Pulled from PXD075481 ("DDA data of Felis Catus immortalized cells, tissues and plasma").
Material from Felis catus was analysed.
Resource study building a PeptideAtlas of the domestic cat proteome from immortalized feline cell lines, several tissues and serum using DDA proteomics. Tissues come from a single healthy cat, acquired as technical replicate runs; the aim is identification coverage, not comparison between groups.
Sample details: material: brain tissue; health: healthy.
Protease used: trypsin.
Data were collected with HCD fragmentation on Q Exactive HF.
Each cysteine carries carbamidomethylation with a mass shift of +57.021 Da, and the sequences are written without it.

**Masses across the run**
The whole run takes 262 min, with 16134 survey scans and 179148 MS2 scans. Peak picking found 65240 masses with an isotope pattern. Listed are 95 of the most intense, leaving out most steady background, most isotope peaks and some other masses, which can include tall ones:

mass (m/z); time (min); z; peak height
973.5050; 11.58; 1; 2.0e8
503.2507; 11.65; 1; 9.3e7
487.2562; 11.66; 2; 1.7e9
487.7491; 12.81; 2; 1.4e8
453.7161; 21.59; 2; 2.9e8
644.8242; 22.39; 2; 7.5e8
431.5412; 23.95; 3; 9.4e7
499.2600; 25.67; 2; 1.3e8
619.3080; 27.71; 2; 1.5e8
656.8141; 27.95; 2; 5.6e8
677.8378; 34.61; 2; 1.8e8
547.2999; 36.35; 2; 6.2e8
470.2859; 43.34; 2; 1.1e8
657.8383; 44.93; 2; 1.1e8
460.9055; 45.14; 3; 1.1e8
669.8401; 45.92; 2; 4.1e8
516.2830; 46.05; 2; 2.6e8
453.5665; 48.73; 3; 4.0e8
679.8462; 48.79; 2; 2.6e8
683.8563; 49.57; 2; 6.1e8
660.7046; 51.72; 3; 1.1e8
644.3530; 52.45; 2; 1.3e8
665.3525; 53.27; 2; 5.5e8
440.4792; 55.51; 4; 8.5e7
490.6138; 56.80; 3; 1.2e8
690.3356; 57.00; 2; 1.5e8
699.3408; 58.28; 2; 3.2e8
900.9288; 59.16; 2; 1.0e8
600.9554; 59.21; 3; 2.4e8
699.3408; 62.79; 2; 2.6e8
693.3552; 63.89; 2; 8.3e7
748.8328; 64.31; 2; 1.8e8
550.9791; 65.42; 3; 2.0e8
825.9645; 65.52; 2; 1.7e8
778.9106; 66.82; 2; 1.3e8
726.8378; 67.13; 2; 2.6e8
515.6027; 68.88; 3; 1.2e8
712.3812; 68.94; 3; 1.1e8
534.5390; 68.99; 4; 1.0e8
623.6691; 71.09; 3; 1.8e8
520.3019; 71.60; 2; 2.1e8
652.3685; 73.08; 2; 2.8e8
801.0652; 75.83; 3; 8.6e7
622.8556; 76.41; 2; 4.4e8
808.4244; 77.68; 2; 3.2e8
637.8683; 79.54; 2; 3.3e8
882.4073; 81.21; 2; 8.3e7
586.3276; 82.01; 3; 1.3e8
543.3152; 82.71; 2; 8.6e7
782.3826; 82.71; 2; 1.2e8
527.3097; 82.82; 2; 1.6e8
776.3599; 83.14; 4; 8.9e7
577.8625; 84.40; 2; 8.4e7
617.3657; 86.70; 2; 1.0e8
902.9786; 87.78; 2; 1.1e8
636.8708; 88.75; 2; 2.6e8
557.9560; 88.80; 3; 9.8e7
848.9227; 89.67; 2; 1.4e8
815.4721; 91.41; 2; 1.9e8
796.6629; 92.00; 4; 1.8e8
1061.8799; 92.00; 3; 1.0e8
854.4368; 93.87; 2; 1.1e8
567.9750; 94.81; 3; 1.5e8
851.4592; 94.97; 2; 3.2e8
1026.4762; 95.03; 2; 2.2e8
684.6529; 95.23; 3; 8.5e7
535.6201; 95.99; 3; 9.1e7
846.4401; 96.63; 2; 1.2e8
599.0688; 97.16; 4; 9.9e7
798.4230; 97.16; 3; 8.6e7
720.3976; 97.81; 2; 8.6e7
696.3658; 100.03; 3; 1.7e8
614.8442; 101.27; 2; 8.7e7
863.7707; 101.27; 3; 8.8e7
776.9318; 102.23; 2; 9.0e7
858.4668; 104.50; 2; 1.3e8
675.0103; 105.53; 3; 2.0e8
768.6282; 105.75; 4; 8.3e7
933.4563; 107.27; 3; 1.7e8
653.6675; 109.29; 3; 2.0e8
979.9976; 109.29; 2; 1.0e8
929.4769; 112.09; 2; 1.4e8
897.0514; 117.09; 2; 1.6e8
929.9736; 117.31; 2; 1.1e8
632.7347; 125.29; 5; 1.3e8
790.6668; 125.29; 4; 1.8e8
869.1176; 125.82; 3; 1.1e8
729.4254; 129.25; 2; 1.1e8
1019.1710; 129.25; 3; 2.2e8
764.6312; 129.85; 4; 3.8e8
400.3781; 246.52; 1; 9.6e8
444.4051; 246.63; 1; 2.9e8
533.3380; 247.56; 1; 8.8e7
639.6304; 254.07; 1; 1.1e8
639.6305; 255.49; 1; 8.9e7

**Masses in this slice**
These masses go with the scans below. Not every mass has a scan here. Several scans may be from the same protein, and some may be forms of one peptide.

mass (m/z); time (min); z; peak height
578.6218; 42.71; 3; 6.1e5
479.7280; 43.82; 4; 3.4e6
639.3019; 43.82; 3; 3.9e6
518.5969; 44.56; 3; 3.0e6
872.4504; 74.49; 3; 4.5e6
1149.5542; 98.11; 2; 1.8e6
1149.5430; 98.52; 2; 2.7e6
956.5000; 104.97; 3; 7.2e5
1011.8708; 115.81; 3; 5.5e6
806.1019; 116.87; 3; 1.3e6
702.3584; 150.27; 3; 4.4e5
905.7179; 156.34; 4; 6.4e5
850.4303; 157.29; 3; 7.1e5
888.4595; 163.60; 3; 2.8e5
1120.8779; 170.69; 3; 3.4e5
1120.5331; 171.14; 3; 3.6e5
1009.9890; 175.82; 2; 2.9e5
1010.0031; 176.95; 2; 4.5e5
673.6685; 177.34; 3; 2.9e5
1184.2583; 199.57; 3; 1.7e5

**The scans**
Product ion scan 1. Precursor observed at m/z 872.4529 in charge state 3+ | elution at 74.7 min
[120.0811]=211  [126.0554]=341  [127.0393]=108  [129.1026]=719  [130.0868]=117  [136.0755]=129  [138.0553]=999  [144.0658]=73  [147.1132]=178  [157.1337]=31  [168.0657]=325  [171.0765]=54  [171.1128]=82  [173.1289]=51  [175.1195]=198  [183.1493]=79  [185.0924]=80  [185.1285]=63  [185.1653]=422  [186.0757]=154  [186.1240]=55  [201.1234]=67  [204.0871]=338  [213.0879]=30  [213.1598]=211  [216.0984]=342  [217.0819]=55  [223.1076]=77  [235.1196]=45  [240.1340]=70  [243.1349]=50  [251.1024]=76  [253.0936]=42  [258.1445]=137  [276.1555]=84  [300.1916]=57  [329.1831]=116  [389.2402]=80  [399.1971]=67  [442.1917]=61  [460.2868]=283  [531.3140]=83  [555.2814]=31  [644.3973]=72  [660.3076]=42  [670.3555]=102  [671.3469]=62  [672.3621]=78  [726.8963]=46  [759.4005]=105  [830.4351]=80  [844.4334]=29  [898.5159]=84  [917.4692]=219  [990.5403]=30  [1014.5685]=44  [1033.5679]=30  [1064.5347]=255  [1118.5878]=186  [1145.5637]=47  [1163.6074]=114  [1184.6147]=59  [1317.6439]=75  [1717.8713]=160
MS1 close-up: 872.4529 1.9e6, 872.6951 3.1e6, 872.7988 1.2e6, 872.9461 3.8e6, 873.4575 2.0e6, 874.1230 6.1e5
Fragment annotation:
- y1+, 175.1195
- y4+, 460.2868
- y6+, 672.3621
- y7+, 759.4005
- y8+, 830.4351
- y9+, 917.4692
- y10+, 1064.5347
- y11+, 1163.6074
- y16+, 1717.8713
- b8+, 898.5159
- b12++, 670.3555
- b13++, 726.8963
- y3-H2O++, 186.1240
- internal-PSQE, 442.1917
- internal-PSQEL, 555.2814
- imm. F, 120.0811
Candidate: KVTSVVFHPSQELVFSASPDATIR (confidence 90%)
Protein: Pre-mRNA-processing factor 19 (PRPF19, A0ABI8AMM7)

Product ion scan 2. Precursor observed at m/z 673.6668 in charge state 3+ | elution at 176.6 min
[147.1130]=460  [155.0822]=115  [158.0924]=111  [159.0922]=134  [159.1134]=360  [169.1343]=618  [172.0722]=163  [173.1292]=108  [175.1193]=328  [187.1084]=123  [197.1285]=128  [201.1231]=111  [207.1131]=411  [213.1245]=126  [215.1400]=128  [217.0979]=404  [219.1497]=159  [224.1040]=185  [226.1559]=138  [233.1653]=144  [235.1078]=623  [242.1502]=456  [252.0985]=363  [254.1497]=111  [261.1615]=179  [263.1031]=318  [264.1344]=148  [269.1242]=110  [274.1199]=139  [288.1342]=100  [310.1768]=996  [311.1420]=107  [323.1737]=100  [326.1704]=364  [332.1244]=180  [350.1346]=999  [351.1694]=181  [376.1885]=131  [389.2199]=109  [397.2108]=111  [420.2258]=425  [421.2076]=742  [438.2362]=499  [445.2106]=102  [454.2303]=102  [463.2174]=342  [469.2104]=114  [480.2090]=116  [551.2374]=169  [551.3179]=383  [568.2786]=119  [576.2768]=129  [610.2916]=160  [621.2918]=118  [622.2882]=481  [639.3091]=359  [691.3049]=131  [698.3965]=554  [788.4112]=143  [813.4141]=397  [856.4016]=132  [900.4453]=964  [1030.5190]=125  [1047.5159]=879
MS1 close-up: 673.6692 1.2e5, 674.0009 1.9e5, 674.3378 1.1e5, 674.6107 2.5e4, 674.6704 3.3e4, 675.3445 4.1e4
Fragment annotation:
- y1+, 147.1130
- y2+, 310.1768
- y3+, 438.2362
- y4+, 551.3179
- y5+, 698.3965
- y6+, 813.4141
- y7+, 900.4453
- y8+, 1047.5159
- b2+, 172.0722
- b3+, 269.1242
- b6+, 568.2786
- b7+, 639.3091
- y3-H2O+, 420.2258
- y3-NH3+, 421.2076
- b3-NH3+, 252.0985
- b4-NH3+, 351.1694
- b5-NH3+, 480.2090
- b7-H2O+, 621.2918
- b7-NH3+, 622.2882
- internal-GP, 155.0822
- internal-SV-CO, 159.1134
- internal-PV-CO, 169.1343
- internal-SV, 187.1084
- internal-PV, 197.1285
- internal-FS-CO, 207.1131
- internal-FS-H2O, 217.0979
- internal-FL-CO, 233.1653
- internal-FS, 235.1078
- internal-LQ, 242.1502
- internal-GPV, 254.1497
- internal-FL, 261.1615
- internal-DF, 263.1031
- internal-PVE, 326.1704
- internal-FSD-H2O, 332.1244
- internal-FSD, 350.1346
- internal-DFL, 376.1885
- internal-FLQ, 389.2199
- internal-PVEA, 397.2108
- internal-SDFL, 463.2174
Candidate: NGPVEAAFSVFSDFLQYK (confidence 99%)
Protein: Cathepsin B (CTSB, A0ABI7WT34)

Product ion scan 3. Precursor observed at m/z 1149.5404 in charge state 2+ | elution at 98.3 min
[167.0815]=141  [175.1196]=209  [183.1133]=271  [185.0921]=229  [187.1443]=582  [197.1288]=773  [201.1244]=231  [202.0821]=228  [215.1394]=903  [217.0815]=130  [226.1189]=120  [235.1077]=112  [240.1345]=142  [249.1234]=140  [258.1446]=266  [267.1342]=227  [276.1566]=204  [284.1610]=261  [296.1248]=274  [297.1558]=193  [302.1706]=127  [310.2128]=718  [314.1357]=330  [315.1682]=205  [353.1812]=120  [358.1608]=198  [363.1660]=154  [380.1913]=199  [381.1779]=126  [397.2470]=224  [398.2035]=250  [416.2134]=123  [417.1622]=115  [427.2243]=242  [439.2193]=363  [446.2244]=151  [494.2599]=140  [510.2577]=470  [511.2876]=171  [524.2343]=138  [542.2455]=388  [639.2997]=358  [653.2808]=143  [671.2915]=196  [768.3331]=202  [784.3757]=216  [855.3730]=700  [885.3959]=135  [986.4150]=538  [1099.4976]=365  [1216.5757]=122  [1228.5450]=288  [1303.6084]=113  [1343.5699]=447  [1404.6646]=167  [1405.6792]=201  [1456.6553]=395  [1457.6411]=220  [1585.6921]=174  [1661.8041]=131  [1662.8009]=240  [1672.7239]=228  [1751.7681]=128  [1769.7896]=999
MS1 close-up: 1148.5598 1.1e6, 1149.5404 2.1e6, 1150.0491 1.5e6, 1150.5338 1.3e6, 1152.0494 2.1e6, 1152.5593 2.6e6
Fragment annotation:
- y2+, 276.1566
- y3+, 439.2193
- y4+, 510.2577
- y5+, 639.2997
- y6+, 768.3331
- y7+, 855.3730
- y8+, 986.4150
- y9+, 1099.4976
- y10+, 1228.5450
- y11+, 1343.5699
- y12+, 1456.6553
- y13+, 1585.6921
- y14+, 1672.7239
- y15+, 1769.7896
- y15++, 885.3959
- b2+, 215.1394
- y2-H2O+, 258.1446
- y15-H2O+, 1751.7681
- b2-H2O+, 197.1288
- b3-H2O+, 310.2128
- b4-H2O+, 397.2470
- b5-H2O+, 511.2876
- a2+, 187.1443
- internal-PS-H2O, 167.0815
- internal-LS-H2O, 183.1133
- internal-PS, 185.0921
- internal-LS, 201.1244
- internal-SN, 202.0821
- internal-SE, 217.0815
- internal-AY, 235.1077
- internal-TLS-H2O, 284.1610
- internal-PSE-H2O, 296.1248
- internal-LSN-H2O, 297.1558
- internal-TLS, 302.1706
- internal-PSE, 314.1357
- internal-LSN, 315.1682
- internal-ELD, 358.1608
- internal-TLSN, 416.2134
- internal-SEEA, 417.1622
- internal-PSELD, 542.2455
- internal-PSELDE, 671.2915
Candidate: ITLSNPSELDELMSEEAYEK (confidence 99%)
Protein: Glycine cleavage system H protein (GCSH, A0ABI7WT39)

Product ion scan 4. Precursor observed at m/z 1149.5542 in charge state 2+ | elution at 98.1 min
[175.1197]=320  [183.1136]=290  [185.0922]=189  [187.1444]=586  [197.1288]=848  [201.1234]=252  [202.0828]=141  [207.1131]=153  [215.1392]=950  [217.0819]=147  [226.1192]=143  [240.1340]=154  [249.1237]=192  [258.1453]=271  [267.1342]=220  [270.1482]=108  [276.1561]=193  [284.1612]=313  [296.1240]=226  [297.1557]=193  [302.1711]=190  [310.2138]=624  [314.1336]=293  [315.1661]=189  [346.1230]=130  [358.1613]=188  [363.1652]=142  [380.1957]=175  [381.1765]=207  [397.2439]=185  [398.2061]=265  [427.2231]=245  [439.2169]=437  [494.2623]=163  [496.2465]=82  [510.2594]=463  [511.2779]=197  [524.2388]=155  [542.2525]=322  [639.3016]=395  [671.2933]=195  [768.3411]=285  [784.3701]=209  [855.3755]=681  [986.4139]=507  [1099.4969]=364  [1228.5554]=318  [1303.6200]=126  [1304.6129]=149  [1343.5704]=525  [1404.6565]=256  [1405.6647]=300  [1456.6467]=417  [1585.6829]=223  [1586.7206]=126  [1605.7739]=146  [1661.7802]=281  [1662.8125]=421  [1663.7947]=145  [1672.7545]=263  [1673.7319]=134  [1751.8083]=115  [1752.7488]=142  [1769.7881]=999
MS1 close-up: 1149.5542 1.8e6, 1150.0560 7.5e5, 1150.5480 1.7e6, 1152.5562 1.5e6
The same precursor as scan 3 and at about the same time. The peaks in common include that scan's y8+, y9+, y10+, y11+, y12+, y13+, y14+ and y15+.
Fragment annotation:
- y2+, 276.1561
- y3+, 439.2169
- y4+, 510.2594
- y5+, 639.3016
- y6+, 768.3411
- y7+, 855.3755
- y8+, 986.4139
- y9+, 1099.4969
- y10+, 1228.5554
- y11+, 1343.5704
- y12+, 1456.6467
- y13+, 1585.6829
- y14+, 1672.7545
- y15+, 1769.7881
- b2+, 215.1392
- y2-H2O+, 258.1453
- y15-NH3+, 1752.7488
- b2-H2O+, 197.1288
- b3-H2O+, 310.2138
- b4-H2O+, 397.2439
- a2+, 187.1444
- internal-LS-H2O, 183.1136
- internal-PS, 185.0922
- internal-LS, 201.1234
- internal-SN, 202.0828
- internal-SE, 217.0819
- internal-TLS-H2O, 284.1612
- internal-PSE-H2O, 296.1240
- internal-LSN-H2O, 297.1557
- internal-TLS, 302.1711
- internal-PSE, 314.1336
- internal-LSN, 315.1661
- internal-SEE, 346.1230
- internal-ELD, 358.1613
- internal-PSEL, 427.2231
- internal-PSELDE, 671.2933
Candidate: ITLSNPSELDELMSEEAYEK (confidence 99%)
Protein: Glycine cleavage system H protein (GCSH, A0ABI7WT39)

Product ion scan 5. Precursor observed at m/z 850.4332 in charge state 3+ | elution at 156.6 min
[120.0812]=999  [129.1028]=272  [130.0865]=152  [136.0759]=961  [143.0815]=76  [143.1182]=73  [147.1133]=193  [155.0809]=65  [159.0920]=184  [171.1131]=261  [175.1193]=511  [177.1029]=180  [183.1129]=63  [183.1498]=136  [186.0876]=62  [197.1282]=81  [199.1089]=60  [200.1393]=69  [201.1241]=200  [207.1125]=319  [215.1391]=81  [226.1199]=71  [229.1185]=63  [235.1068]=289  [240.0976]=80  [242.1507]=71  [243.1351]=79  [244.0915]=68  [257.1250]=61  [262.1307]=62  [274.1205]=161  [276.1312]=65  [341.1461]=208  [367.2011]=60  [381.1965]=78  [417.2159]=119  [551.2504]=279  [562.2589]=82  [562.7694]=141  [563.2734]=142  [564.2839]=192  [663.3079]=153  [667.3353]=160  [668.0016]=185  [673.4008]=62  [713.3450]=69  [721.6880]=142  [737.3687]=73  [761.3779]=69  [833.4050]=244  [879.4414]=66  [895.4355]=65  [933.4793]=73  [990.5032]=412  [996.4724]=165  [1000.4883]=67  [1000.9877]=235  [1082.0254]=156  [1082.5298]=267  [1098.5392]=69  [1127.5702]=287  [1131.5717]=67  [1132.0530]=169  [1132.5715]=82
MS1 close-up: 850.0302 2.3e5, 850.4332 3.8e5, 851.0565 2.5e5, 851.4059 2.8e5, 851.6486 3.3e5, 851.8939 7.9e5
Fragment annotation:
- y1+, 175.1193
- y6+, 673.4008
- y8+, 933.4793
- y9+, 990.5032
- y10+, 1127.5702
- y10++, 564.2839
- b2+, 199.1089
- y13-NH3++, 737.3687
- b8-NH3+, 879.4414
- a2+, 171.1131
- internal-PQD, 341.1461
- imm. Y, 136.0759
Candidate: TPQDLEIVYSYLHGMEALSNLR (confidence 90%)
Protein: Rap guanine nucleotide exchange factor 2 (RAPGEF2, A0ABI7X5I5)

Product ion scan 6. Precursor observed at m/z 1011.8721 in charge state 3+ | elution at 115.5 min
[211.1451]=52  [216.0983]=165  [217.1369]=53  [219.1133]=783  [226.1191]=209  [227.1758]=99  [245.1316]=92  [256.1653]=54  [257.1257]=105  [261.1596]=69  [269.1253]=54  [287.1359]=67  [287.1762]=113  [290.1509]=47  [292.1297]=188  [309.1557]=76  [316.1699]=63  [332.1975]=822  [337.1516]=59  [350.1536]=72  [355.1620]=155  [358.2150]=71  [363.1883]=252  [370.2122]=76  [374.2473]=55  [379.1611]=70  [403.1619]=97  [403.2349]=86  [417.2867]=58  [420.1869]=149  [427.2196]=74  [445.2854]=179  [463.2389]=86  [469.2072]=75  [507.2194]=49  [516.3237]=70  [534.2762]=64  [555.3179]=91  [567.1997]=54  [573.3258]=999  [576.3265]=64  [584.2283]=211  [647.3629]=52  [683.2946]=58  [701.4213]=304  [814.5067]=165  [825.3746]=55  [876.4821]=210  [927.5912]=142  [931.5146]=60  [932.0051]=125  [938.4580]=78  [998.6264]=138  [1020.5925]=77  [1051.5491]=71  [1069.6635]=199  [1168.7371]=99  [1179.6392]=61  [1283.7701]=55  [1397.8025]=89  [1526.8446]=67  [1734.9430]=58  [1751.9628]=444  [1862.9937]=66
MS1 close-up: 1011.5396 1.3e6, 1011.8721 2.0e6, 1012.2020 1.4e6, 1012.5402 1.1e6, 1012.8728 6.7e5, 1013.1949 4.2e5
Fragment annotation: no assignments
Candidate: no peptide assigned

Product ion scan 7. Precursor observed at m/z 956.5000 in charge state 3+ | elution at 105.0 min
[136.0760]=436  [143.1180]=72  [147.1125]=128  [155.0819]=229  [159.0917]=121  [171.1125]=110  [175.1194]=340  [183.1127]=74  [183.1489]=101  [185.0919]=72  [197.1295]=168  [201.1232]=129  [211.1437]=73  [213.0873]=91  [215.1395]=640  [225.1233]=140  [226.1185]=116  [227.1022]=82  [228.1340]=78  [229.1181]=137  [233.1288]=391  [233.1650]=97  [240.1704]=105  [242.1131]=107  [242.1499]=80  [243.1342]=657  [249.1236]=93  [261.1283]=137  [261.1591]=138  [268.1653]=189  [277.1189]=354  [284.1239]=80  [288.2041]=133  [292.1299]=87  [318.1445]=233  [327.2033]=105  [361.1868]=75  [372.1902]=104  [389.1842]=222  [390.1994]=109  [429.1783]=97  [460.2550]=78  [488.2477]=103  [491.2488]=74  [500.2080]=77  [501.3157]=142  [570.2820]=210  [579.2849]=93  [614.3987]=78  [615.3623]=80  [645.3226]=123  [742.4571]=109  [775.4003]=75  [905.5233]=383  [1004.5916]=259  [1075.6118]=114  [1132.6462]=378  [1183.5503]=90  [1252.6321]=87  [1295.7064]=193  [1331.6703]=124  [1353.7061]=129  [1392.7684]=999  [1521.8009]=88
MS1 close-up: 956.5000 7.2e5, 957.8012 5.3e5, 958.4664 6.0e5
Fragment annotation:
- y1+, 147.1125
- y2+, 261.1591
- y6+, 645.3226
- b8+, 775.4003
- b12++, 579.2849
- b10-H2O++, 491.2488
- b12-H2O++, 570.2820
- b13-H2O+, 1252.6321
- a2+, 183.1127
Candidate: [-17.0265]-QVASHVGLHSASIPGILALDLCPADTNK (confidence 60%)
Protein: Pre-mRNA-processing factor 19 (PRPF19, A0ABI8AMM7), if the peptide is right

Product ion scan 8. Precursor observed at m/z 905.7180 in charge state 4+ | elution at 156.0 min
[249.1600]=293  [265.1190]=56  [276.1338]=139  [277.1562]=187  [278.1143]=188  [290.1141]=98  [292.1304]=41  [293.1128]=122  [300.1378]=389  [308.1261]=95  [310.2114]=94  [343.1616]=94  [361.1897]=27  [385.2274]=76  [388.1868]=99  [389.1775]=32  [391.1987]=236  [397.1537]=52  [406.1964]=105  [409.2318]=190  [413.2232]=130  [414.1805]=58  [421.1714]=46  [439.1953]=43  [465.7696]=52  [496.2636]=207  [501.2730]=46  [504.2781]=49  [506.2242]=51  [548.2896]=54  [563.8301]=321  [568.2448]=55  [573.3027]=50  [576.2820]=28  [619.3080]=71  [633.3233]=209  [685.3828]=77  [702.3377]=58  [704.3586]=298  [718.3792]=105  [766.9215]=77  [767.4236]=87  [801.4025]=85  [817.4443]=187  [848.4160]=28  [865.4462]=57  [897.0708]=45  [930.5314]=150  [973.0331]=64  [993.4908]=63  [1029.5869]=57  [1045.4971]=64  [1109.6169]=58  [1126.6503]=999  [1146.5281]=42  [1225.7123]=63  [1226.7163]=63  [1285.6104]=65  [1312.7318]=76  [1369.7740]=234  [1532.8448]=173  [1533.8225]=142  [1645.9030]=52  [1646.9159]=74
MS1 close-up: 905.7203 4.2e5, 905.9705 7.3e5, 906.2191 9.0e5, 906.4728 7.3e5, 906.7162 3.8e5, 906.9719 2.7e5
Fragment annotation:
- y3+, 409.2318
- y4+, 496.2636
- y5+, 633.3233
- y6+, 704.3586
- y7+, 817.4443
- y8+, 930.5314
- y8++, 465.7696
- y9+, 1029.5869
- y10+, 1126.6503
- y10++, 563.8301
- y11+, 1225.7123
- y12+, 1312.7318
- y13+, 1369.7740
- y13++, 685.3828
- y14+, 1532.8448
- y14++, 766.9215
- y15+, 1645.9030
- y18++, 973.0331
- b2+, 277.1562
- b3+, 391.1987
- b4+, 504.2781
- b5+, 619.3080
- b6+, 718.3792
- b7+, 865.4462
- b8+, 993.4908
- b10+, 1285.6104
- y10-NH3+, 1109.6169
- b7-NH3+, 848.4160
- a2+, 249.1600
- internal-YE-CO, 265.1190
- internal-FQ, 276.1338
- internal-YN, 278.1143
- internal-YGS-H2O, 290.1141
- internal-QY, 292.1304
- internal-YE, 293.1128
- internal-PMA, 300.1378
- internal-YGS, 308.1261
- internal-PVL, 310.2114
- internal-NLD, 343.1616
- internal-YEL-H2O, 388.1868
- internal-YEL, 406.1964
- internal-PMAL, 413.2232
- internal-NPMA, 414.1805
- internal-QYE, 421.1714
- internal-FQY, 439.1953
- internal-YNLD, 506.2242
- internal-FQYE, 568.2448
- internal-PMALY, 576.2820
- y14++ isotope, 767.4236
- y11+ isotope, 1226.7163
- y15+ isotope, 1646.9159
Candidate: LYNLDVFQYELYNPMALYGSVPVLLAHSPHR (confidence 99%)
Protein: Glucosidase II alpha subunit (GANAB, A0ABI8ARR4)

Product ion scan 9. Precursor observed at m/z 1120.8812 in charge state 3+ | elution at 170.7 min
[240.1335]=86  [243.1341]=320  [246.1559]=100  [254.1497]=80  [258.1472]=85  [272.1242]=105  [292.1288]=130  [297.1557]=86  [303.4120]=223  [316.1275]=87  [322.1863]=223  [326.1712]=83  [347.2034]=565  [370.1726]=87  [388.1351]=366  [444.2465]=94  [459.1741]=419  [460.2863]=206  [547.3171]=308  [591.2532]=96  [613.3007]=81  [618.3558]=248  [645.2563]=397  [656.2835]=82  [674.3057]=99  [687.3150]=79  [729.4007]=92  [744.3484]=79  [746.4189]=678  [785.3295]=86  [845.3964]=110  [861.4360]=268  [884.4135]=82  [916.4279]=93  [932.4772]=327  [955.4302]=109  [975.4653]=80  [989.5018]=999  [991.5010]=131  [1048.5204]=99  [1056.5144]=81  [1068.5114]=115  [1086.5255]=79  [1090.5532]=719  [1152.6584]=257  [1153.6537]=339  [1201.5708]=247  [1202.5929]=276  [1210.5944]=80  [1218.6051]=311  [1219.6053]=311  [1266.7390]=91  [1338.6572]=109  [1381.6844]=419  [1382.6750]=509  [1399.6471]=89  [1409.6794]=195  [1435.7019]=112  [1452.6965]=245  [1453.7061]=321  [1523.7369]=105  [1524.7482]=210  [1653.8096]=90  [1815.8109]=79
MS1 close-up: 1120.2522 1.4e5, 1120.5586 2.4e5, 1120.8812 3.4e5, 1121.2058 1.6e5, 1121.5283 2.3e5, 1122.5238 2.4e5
Fragment annotation:
- y2+, 246.1559
- y3+, 347.2034
- y4+, 460.2863
- y5+, 547.3171
- y6+, 618.3558
- y7+, 746.4189
- y8+, 861.4360
- y9+, 932.4772
- y10+, 989.5018
- y11+, 1090.5532
- y12+, 1218.6051
- y13+, 1381.6844
- y14+, 1452.6965
- y15+, 1523.7369
- b2+, 243.1341
- y12-NH3+, 1201.5708
- y14-NH3+, 1435.7019
- b3-H2O+, 326.1712
- b5-H2O+, 613.3007
- b6-H2O+, 744.3484
- b7-H2O+, 845.3964
- b8-H2O+, 916.4279
- b10-H2O+, 1086.5255
- internal-AAE, 272.1242
- internal-YQ, 292.1288
- y12+ isotope, 1219.6053
- y14+ isotope, 1453.7061
- y15+ isotope, 1524.7482
Candidate: LETTWMTALGLSEMAAEAAYQTGADQASITAR at M+2 (confidence 90%)
Protein: Direct IAP-binding protein with low pI (DIABLO, A0ABI8AHJ3)

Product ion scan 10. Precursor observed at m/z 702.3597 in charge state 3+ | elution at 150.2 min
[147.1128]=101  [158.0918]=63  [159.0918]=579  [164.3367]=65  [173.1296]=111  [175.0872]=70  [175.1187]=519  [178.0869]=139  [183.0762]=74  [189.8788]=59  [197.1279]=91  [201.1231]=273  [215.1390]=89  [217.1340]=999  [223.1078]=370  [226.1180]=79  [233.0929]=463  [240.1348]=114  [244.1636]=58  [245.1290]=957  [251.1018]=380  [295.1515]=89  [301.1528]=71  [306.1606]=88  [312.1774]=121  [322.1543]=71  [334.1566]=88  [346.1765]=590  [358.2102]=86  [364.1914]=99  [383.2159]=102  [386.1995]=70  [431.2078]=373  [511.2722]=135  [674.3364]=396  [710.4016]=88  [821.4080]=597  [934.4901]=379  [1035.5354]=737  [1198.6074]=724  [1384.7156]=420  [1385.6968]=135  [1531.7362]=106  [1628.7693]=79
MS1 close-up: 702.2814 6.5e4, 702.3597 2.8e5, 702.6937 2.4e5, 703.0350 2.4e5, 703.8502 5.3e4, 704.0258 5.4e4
Fragment annotation:
- y1+, 175.1187
- y2+, 312.1774
- y3+, 383.2159
- y4+, 511.2722
- y5+, 674.3364
- y6+, 821.4080
- y7+, 934.4901
- y8+, 1035.5354
- y9+, 1198.6074
- y11+, 1531.7362
- b2+, 251.1018
- b3+, 364.1914
- y1-NH3+, 158.0918
- y2-NH3+, 295.1515
- b2-H2O+, 233.0929
- b3-H2O+, 346.1765
- a2+, 223.1078
- internal-SL-CO, 173.1296
- internal-TL-H2O, 197.1279
- internal-SL, 201.1231
- internal-TL, 215.1390
- internal-PF-CO, 217.1340
- internal-PF, 245.1290
- internal-FW-CO, 306.1606
- internal-FW, 334.1566
- internal-LPF, 358.2102
- internal-PFW, 431.2078
- imm. W, 159.0918
Candidate: YSLLPFWYTLFYQAHR (confidence 99%)
Protein: Glucosidase II alpha subunit (GANAB, A0ABI8ARR4)

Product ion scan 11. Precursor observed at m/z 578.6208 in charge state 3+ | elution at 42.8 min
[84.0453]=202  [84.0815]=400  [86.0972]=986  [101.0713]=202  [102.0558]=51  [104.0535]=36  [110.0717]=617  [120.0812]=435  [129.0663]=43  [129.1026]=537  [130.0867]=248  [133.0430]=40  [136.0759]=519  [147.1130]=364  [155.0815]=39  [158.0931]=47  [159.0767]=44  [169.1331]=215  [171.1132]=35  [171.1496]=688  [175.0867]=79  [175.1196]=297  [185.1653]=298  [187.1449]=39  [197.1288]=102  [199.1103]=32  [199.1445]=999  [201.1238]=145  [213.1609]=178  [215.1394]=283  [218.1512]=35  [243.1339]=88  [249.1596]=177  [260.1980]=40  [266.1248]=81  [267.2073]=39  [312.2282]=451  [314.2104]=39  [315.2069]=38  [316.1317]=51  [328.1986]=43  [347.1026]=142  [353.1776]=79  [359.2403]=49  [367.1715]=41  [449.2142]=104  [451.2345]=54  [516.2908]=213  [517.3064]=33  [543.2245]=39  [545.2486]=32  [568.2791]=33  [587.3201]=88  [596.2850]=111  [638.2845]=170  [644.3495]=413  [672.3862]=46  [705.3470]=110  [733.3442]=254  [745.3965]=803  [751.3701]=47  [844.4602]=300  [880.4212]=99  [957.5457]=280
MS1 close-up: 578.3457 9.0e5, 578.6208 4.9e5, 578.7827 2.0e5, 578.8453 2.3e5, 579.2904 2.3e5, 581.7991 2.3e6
Fragment annotation:
- y1+, 147.1130
- y2+, 218.1512
- b3+, 449.2142
- b4+, 596.2850
- b5+, 733.3442
- b5++, 367.1715
- b8++, 545.2486
- b10++, 638.2845
- y1-H2O+, 129.1026
- y1-NH3+, 130.0867
- y2-NH3+, 201.1238
- y3-H2O+, 328.1986
- a5+, 705.3470
- internal-CAD, 347.1026
- internal-PVCAD, 543.2245
- imm. E-H2O, 84.0453
- imm. K-NH3, 84.0815
- imm. L/I, 86.0972
- imm. Q, 101.0713
- imm. E, 102.0558
- imm. H, 110.0717
- imm. F, 120.0812
- imm. C(cam), 133.0430
- imm. Y, 136.0759
Candidate: RYEFHPVCADLQAK (confidence 99%)
Protein: Coiled-coil-helix-coiled-coil-helix domain containing 3 (CHCHD3, A0ABI7WKS1)
Further peaks fit a co-eluting peptide: VVLVTGAGGGLGR, 2+, precursor 578.35. Ions: y1+ 175.1196, b2+ 199.1445, b3+ 312.2282, y6+ 516.2908, y8+ 644.3495, y9+ 745.3965, y10+ 844.4602, y11+ 957.5457

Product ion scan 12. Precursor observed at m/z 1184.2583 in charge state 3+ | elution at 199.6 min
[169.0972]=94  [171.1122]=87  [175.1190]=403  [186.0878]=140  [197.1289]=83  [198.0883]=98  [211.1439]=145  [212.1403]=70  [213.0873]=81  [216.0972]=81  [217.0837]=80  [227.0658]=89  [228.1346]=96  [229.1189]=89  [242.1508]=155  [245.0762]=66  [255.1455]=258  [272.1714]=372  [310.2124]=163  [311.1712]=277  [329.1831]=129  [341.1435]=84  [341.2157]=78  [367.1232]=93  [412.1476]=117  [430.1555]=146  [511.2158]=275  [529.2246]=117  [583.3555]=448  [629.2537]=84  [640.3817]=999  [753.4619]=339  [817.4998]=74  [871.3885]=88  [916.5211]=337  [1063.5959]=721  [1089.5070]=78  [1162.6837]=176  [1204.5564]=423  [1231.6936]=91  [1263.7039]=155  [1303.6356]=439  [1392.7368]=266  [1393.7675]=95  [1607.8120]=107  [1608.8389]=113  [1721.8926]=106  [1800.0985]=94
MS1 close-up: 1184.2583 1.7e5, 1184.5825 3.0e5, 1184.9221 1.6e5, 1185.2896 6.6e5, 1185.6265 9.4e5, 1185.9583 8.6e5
Fragment annotation:
- y1+, 175.1190
- y2+, 272.1714
- y5+, 583.3555
- y6+, 640.3817
- y7+, 753.4619
- y8+, 916.5211
- y9+, 1063.5959
- y10+, 1162.6837
- y11+, 1263.7039
- y12+, 1392.7368
- y14+, 1607.8120
- y15+, 1721.8926
- b2+, 245.0762
- b4+, 430.1555
- b5+, 529.2246
- y2-NH3+, 255.1455
- b2-H2O+, 227.0658
- b4-H2O+, 412.1476
- b5-H2O+, 511.2158
- a2+, 217.0837
- internal-LG, 171.1122
- internal-AN, 186.0878
- internal-SQ-H2O, 198.0883
- internal-LP, 211.1439
- internal-SQ, 216.0972
- internal-LN, 228.1346
- internal-EV, 229.1189
Candidate: EDANVFASAMMHALEVLNSQETVFYLGPTLPR (confidence 90%)
Protein: WH1 domain-containing protein (SCAF4, A0ABI7WMS3)

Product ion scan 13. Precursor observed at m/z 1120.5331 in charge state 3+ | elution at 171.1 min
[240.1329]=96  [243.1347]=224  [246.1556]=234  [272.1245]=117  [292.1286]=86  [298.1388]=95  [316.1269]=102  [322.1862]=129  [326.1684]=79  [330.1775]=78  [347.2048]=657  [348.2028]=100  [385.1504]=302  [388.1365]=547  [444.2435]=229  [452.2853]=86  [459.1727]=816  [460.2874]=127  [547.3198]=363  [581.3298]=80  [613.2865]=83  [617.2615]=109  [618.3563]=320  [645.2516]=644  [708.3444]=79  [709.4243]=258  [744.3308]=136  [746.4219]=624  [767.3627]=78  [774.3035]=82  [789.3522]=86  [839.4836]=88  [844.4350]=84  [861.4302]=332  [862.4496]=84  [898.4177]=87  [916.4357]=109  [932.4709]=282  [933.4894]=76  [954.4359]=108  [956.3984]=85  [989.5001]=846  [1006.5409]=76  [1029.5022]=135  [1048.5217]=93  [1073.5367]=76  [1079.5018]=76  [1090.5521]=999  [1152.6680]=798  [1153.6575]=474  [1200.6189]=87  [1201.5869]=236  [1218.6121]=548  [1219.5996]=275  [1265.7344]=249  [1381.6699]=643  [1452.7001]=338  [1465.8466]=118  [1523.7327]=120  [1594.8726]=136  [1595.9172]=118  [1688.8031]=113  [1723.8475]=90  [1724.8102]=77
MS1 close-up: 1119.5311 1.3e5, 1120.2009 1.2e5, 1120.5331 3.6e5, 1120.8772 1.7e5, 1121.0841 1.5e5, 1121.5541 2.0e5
Fragment annotation:
- y2+, 246.1556
- y3+, 347.2048
- y4+, 460.2874
- y5+, 547.3198
- y6+, 618.3563
- y7+, 746.4219
- y8+, 861.4302
- y9+, 932.4709
- y10+, 989.5001
- y11+, 1090.5521
- y12+, 1218.6121
- y13+, 1381.6699
- y14+, 1452.7001
- y15+, 1523.7327
- y17+, 1723.8475
- b2+, 243.1347
- y3-NH3+, 330.1775
- y11-NH3+, 1073.5367
- y12-H2O+, 1200.6189
- y12-NH3+, 1201.5869
- y19-H2O++, 954.4359
- b3-H2O+, 326.1684
- b5-H2O+, 613.2865
- b6-H2O+, 744.3308
- b8-H2O+, 916.4357
- b9-H2O+, 1029.5022
- b16-H2O+, 1688.8031
- internal-AAE, 272.1245
- internal-YQ, 292.1286
Candidate: LETTWMTALGLSEMAAEAAYQTGADQASITAR at M+1 (confidence 98%)
Protein: Direct IAP-binding protein with low pI (DIABLO, A0ABI8AHJ3)

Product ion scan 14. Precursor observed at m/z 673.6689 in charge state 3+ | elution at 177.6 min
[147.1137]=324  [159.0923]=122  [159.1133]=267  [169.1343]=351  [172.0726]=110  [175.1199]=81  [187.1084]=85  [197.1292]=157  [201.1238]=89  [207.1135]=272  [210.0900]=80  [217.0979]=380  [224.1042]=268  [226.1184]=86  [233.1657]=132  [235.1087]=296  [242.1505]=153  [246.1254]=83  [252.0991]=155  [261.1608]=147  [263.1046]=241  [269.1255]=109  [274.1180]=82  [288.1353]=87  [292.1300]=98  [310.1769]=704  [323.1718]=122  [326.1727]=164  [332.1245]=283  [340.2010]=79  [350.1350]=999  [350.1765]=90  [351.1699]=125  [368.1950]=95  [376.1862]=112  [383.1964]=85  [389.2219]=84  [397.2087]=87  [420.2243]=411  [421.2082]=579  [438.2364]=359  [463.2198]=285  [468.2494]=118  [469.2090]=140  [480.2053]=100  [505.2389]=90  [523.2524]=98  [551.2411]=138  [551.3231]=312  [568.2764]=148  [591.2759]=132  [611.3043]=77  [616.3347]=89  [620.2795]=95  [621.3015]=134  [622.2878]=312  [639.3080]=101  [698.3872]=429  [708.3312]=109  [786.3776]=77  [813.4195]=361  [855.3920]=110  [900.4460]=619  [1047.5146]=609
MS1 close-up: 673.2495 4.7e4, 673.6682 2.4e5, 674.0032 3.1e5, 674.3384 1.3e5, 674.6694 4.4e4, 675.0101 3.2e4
The same precursor as scan 2. Recurring here: that scan's y1+, y2+, y3+, y4+, y5+, y6+, y7+ and y8+.
Fragment annotation:
- y1+, 147.1137
- y2+, 310.1769
- y3+, 438.2364
- y4+, 551.3231
- y5+, 698.3872
- y6+, 813.4195
- y7+, 900.4460
- y8+, 1047.5146
- b2+, 172.0726
- b3+, 269.1255
- b4+, 368.1950
- b6+, 568.2764
- b7+, 639.3080
- b8+, 786.3776
- y3-H2O+, 420.2243
- y3-NH3+, 421.2082
- b3-NH3+, 252.0991
- b4-H2O+, 350.1765
- b4-NH3+, 351.1699
- b5-NH3+, 480.2053
- b6-NH3+, 551.2411
- b7-H2O+, 621.3015
- b7-NH3+, 622.2878
- b9-H2O+, 855.3920
- a4+, 340.2010
- internal-SV-CO, 159.1133
- internal-PV-CO, 169.1343
- internal-SV, 187.1084
- internal-PV, 197.1292
- internal-FS-CO, 207.1135
- internal-FS-H2O, 217.0979
- internal-FL-CO, 233.1657
- internal-FS, 235.1087
- internal-LQ, 242.1505
- internal-FL, 261.1608
- internal-DF, 263.1046
- internal-QY, 292.1300
- internal-PVE, 326.1727
- internal-FSD-H2O, 332.1245
- internal-FSD, 350.1350
- internal-DFL, 376.1862
- internal-GPVE, 383.1964
- internal-FLQ, 389.2219
- internal-PVEA, 397.2087
- internal-SDFL, 463.2198
- internal-PVEAA, 468.2494
Candidate: NGPVEAAFSVFSDFLQYK (confidence 99%)
Protein: Cathepsin B (CTSB, A0ABI7WT34)

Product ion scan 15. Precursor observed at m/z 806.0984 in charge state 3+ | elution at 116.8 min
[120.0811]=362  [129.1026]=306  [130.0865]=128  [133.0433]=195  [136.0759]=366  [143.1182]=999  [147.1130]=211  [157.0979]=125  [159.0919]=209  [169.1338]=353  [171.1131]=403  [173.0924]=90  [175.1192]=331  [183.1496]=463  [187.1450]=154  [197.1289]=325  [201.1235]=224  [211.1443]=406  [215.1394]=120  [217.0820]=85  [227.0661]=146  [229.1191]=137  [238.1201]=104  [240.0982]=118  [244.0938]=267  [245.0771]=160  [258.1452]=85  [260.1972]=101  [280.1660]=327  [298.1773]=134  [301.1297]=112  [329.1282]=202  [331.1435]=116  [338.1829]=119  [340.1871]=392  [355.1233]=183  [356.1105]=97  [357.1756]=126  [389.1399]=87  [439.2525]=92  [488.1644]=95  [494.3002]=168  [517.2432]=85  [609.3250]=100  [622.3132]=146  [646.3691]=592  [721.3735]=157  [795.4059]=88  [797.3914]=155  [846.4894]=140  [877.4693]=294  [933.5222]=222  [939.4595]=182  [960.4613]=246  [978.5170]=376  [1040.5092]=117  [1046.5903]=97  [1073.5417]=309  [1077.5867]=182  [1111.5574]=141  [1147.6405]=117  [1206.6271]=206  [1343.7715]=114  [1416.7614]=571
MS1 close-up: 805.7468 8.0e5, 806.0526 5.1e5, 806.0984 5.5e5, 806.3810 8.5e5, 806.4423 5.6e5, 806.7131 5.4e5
Fragment annotation:
- y1+, 175.1192
- y5+, 646.3691
- y7+, 846.4894
- y8+, 933.5222
- y9+, 1046.5903
- y10+, 1147.6405
- y12+, 1343.7715
- b2+, 301.1297
- b7+, 797.3914
- b8+, 960.4613
- b9+, 1073.5417
- b16-NH3++, 877.4693
- internal-PVT-H2O, 280.1660
- internal-PVT, 298.1773
- imm. F, 120.0811
- imm. Y, 136.0759
Candidate: HYGPQTLYLPVTLSSIPVFQR (confidence 99%)
Protein: Glucosidase II alpha subunit (GANAB, A0ABI8ARR4)
Further peaks fit a co-eluting peptide: GIEDEQDLVPLEVTGVVFHYR, 3+, precursor 805.75. Ions: b2+ 171.1131, y2+ 338.1829, y4+ 622.3132, y8+ 978.5170, y9+ 1077.5867, y10+ 1206.6271, y12+ 1416.7614

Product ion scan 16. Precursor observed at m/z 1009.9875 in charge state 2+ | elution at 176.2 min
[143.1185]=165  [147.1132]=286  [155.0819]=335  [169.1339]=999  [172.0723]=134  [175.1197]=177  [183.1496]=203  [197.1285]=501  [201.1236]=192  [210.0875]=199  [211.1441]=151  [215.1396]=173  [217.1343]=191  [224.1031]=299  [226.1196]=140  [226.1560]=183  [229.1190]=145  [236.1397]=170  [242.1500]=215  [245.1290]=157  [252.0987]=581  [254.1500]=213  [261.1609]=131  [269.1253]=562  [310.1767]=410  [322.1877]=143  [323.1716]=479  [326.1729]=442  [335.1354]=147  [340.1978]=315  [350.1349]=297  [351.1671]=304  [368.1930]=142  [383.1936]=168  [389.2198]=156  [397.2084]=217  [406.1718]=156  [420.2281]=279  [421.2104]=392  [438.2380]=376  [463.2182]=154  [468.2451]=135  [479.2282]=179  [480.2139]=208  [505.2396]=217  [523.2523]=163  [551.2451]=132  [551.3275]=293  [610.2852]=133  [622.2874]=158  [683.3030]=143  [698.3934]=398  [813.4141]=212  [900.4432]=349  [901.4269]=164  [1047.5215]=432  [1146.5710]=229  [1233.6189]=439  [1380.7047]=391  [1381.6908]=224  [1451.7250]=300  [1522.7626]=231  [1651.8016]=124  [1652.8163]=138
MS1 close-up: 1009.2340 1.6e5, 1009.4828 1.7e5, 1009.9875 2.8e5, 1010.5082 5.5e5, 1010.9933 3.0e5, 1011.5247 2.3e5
Same neutral mass as scan 2, at another charge and at about the same time. Shared peaks include scan 2's y1+, y2+, y3+, y4+, y5+, y6+, y7+ and y8+.
Fragment annotation:
- y1+, 147.1132
- y2+, 310.1767
- y3+, 438.2380
- y4+, 551.3275
- y5+, 698.3934
- y6+, 813.4141
- y7+, 900.4432
- y8+, 1047.5215
- y9+, 1146.5710
- y10+, 1233.6189
- y11+, 1380.7047
- y12+, 1451.7250
- y13+, 1522.7626
- y14+, 1651.8016
- b2+, 172.0723
- b3+, 269.1253
- b4+, 368.1930
- y3-H2O+, 420.2281
- y3-NH3+, 421.2104
- b3-NH3+, 252.0987
- b4-NH3+, 351.1671
- b5-H2O+, 479.2282
- b5-NH3+, 480.2139
- b6-NH3+, 551.2451
- b7-NH3+, 622.2874
- a4+, 340.1978
- internal-GP, 155.0819
- internal-PV-CO, 169.1339
- internal-PV, 197.1285
- internal-VE-CO, 201.1236
- internal-VE, 229.1190
- internal-LQ, 242.1500
- internal-GPV, 254.1500
- internal-FL, 261.1609
- internal-PVE, 326.1729
- internal-FSD, 350.1349
- internal-GPVE, 383.1936
- internal-FLQ, 389.2198
- internal-PVEA, 397.2084
- internal-SDFL, 463.2182
- internal-PVEAA, 468.2451
- y14+ isotope, 1652.8163
Candidate: NGPVEAAFSVFSDFLQYK (confidence 99%)
Protein: Cathepsin B (CTSB, A0ABI7WT34)

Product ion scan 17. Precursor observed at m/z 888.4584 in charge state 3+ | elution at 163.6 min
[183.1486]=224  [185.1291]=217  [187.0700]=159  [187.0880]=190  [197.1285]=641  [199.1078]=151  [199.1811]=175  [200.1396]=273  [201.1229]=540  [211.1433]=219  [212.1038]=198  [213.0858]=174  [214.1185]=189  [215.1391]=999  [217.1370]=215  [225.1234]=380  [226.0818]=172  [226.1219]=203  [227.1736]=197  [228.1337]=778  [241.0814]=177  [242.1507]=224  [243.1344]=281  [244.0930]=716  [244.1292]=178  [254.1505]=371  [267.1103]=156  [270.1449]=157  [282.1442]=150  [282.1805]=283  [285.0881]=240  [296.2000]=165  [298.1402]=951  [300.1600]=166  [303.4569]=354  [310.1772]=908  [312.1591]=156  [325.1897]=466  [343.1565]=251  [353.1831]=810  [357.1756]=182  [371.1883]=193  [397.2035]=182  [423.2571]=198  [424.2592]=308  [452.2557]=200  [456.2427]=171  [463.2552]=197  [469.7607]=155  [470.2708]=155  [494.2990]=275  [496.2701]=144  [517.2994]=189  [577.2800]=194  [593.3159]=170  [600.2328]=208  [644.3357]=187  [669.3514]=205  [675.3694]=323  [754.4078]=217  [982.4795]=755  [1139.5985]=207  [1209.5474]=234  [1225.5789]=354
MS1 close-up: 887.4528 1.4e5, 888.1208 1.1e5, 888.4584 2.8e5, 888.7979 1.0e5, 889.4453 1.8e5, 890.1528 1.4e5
Fragment annotation: no assignments
Candidate: unknown

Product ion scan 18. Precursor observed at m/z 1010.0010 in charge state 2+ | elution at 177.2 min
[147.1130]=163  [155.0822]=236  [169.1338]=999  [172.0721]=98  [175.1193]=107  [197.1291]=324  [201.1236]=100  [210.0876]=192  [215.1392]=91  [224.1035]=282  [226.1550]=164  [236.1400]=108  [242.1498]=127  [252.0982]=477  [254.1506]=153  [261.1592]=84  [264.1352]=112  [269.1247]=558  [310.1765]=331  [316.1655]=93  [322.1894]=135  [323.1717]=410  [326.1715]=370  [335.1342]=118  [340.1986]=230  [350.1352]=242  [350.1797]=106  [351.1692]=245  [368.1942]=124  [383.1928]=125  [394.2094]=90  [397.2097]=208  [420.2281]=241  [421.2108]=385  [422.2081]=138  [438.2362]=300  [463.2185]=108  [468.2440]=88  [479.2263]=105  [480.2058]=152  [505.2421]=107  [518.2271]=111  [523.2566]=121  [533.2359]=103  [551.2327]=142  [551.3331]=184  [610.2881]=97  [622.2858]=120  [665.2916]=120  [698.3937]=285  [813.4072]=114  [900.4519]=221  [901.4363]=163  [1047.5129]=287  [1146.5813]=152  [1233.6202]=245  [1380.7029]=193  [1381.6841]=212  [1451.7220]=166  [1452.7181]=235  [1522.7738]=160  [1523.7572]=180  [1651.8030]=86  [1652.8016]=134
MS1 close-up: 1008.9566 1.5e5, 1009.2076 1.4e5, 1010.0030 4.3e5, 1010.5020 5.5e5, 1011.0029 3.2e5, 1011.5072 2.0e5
Same neutral mass as scan 14, at another charge and at about the same time. Recurring here: scan 14's b4+, y1+, y2+, y3+, y5+, y6+, y7+ and y8+.
Fragment annotation:
- y1+, 147.1130
- y2+, 310.1765
- y3+, 438.2362
- y5+, 698.3937
- y6+, 813.4072
- y7+, 900.4519
- y8+, 1047.5129
- y9+, 1146.5813
- y10+, 1233.6202
- y11+, 1380.7029
- y12+, 1451.7220
- y13+, 1522.7738
- y14+, 1651.8030
- b2+, 172.0721
- b3+, 269.1247
- b4+, 368.1942
- y3-H2O+, 420.2281
- y3-NH3+, 421.2108
- b3-NH3+, 252.0982
- b4-H2O+, 350.1797
- b4-NH3+, 351.1692
- b5-H2O+, 479.2263
- b5-NH3+, 480.2058
- b7-NH3+, 622.2858
- a4+, 340.1986
- internal-GP, 155.0822
- internal-PV-CO, 169.1338
- internal-PV, 197.1291
- internal-LQ, 242.1498
- internal-GPV, 254.1506
- internal-FL, 261.1592
- internal-PVE, 326.1715
- internal-FSD, 350.1352
- internal-GPVE, 383.1928
- internal-PVEA, 397.2097
- internal-SDFL, 463.2185
- internal-PVEAA, 468.2440
- y12+ isotope, 1452.7181
- y14+ isotope, 1652.8016
Candidate: NGPVEAAFSVFSDFLQYK (confidence 99%)
Protein: Cathepsin B (CTSB, A0ABI7WT34)

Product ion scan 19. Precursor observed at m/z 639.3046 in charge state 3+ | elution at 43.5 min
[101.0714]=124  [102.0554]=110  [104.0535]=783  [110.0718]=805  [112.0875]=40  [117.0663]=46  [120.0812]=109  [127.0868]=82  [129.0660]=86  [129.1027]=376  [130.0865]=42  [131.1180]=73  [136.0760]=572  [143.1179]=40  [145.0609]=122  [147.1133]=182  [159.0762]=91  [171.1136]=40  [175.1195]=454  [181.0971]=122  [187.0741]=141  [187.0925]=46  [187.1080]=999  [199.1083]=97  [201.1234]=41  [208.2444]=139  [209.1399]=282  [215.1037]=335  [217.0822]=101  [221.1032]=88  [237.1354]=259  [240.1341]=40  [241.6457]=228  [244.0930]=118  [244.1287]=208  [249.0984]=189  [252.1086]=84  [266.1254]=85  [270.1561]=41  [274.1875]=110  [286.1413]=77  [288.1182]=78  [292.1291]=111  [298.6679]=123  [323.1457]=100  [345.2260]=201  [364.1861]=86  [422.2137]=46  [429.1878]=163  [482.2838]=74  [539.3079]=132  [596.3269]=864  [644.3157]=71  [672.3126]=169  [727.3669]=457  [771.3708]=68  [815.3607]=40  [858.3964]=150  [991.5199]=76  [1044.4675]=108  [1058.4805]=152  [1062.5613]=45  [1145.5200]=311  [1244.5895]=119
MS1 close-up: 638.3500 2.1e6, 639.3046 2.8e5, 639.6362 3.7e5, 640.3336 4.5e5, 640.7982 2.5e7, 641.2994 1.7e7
Fragment annotation:
- y1+, 175.1195
- y2+, 274.1875
- y3+, 345.2260
- y4+, 482.2838
- y4++, 241.6457
- y5+, 539.3079
- y5++, 270.1561
- y6+, 596.3269
- y6++, 298.6679
- y7+, 727.3669
- y7++, 364.1861
- y8+, 858.3964
- y10+, 1044.4675
- y11+, 1145.5200
- y12+, 1244.5895
- b2+, 145.0609
- b3+, 244.1287
- b6+, 672.3126
- b7+, 771.3708
- b10+, 1058.4805
- a2+, 117.0663
- a6+, 644.3157
- internal-AV-CO, 143.1179
- internal-TG, 159.0762
- internal-AV, 171.1136
- internal-VT, 201.1234
- internal-HV-CO, 209.1399
- internal-HV, 237.1354
- internal-GGH, 252.1086
- internal-QH, 266.1254
- internal-TGE, 288.1182
- internal-YQ, 292.1291
- internal-GGHA, 323.1457
- internal-YQH, 429.1878
- imm. Q, 101.0714
- imm. E, 102.0554
- imm. M, 104.0535
- imm. H, 110.0718
- imm. R-NH3, 112.0875
- imm. Y, 136.0760
Candidate: SGVYQHVTGEMMGGHAVR (confidence 99%)
Protein: Cathepsin B (CTSB, A0ABI7WT34)

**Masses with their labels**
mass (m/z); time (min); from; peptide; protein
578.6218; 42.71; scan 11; RYEFHPVCADLQAK; CHCHD3
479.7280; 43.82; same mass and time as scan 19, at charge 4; SGVYQHVTGEMMGGHAVR; CTSB
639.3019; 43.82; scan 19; SGVYQHVTGEMMGGHAVR; CTSB
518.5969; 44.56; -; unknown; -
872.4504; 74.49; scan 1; KVTSVVFHPSQELVFSASPDATIR; PRPF19
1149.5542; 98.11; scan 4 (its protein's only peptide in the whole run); ITLSNPSELDELMSEEAYEK; GCSH (rests on one peptide)
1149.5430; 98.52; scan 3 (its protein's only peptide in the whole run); ITLSNPSELDELMSEEAYEK; GCSH (rests on one peptide)
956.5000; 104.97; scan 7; [-17.0265]-QVASHVGLHSASIPGILALDLCPADTNK (uncertain); PRPF19, if the peptide is right
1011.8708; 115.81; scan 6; unknown; -
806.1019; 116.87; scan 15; HYGPQTLYLPVTLSSIPVFQR; GANAB
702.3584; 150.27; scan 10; YSLLPFWYTLFYQAHR; GANAB
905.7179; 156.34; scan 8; LYNLDVFQYELYNPMALYGSVPVLLAHSPHR; GANAB
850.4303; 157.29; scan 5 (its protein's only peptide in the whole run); TPQDLEIVYSYLHGMEALSNLR; RAPGEF2 (rests on one peptide)
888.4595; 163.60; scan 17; unknown; -
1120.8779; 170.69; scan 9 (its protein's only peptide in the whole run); LETTWMTALGLSEMAAEAAYQTGADQASITAR at M+2; DIABLO (rests on one peptide)
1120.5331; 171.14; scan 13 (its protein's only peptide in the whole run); LETTWMTALGLSEMAAEAAYQTGADQASITAR at M+1; DIABLO (rests on one peptide)
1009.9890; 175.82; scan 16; NGPVEAAFSVFSDFLQYK; CTSB
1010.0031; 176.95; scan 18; NGPVEAAFSVFSDFLQYK; CTSB
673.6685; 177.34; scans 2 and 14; NGPVEAAFSVFSDFLQYK; CTSB
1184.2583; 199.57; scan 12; EDANVFASAMMHALEVLNSQETVFYLGPTLPR; SCAF4

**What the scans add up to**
- Scans 2, 14, 16, 18 and 19: 2 peptides of Cathepsin B (CTSB, A0ABI7WT34). These scans cover residues 246-281 of its 339 residues.
- Scans 8, 10 and 15: 3 peptides of Glucosidase II alpha subunit (GANAB, A0ABI8ARR4). These scans cover residues 279-309, 705-720 and 785-805 of its 944 residues.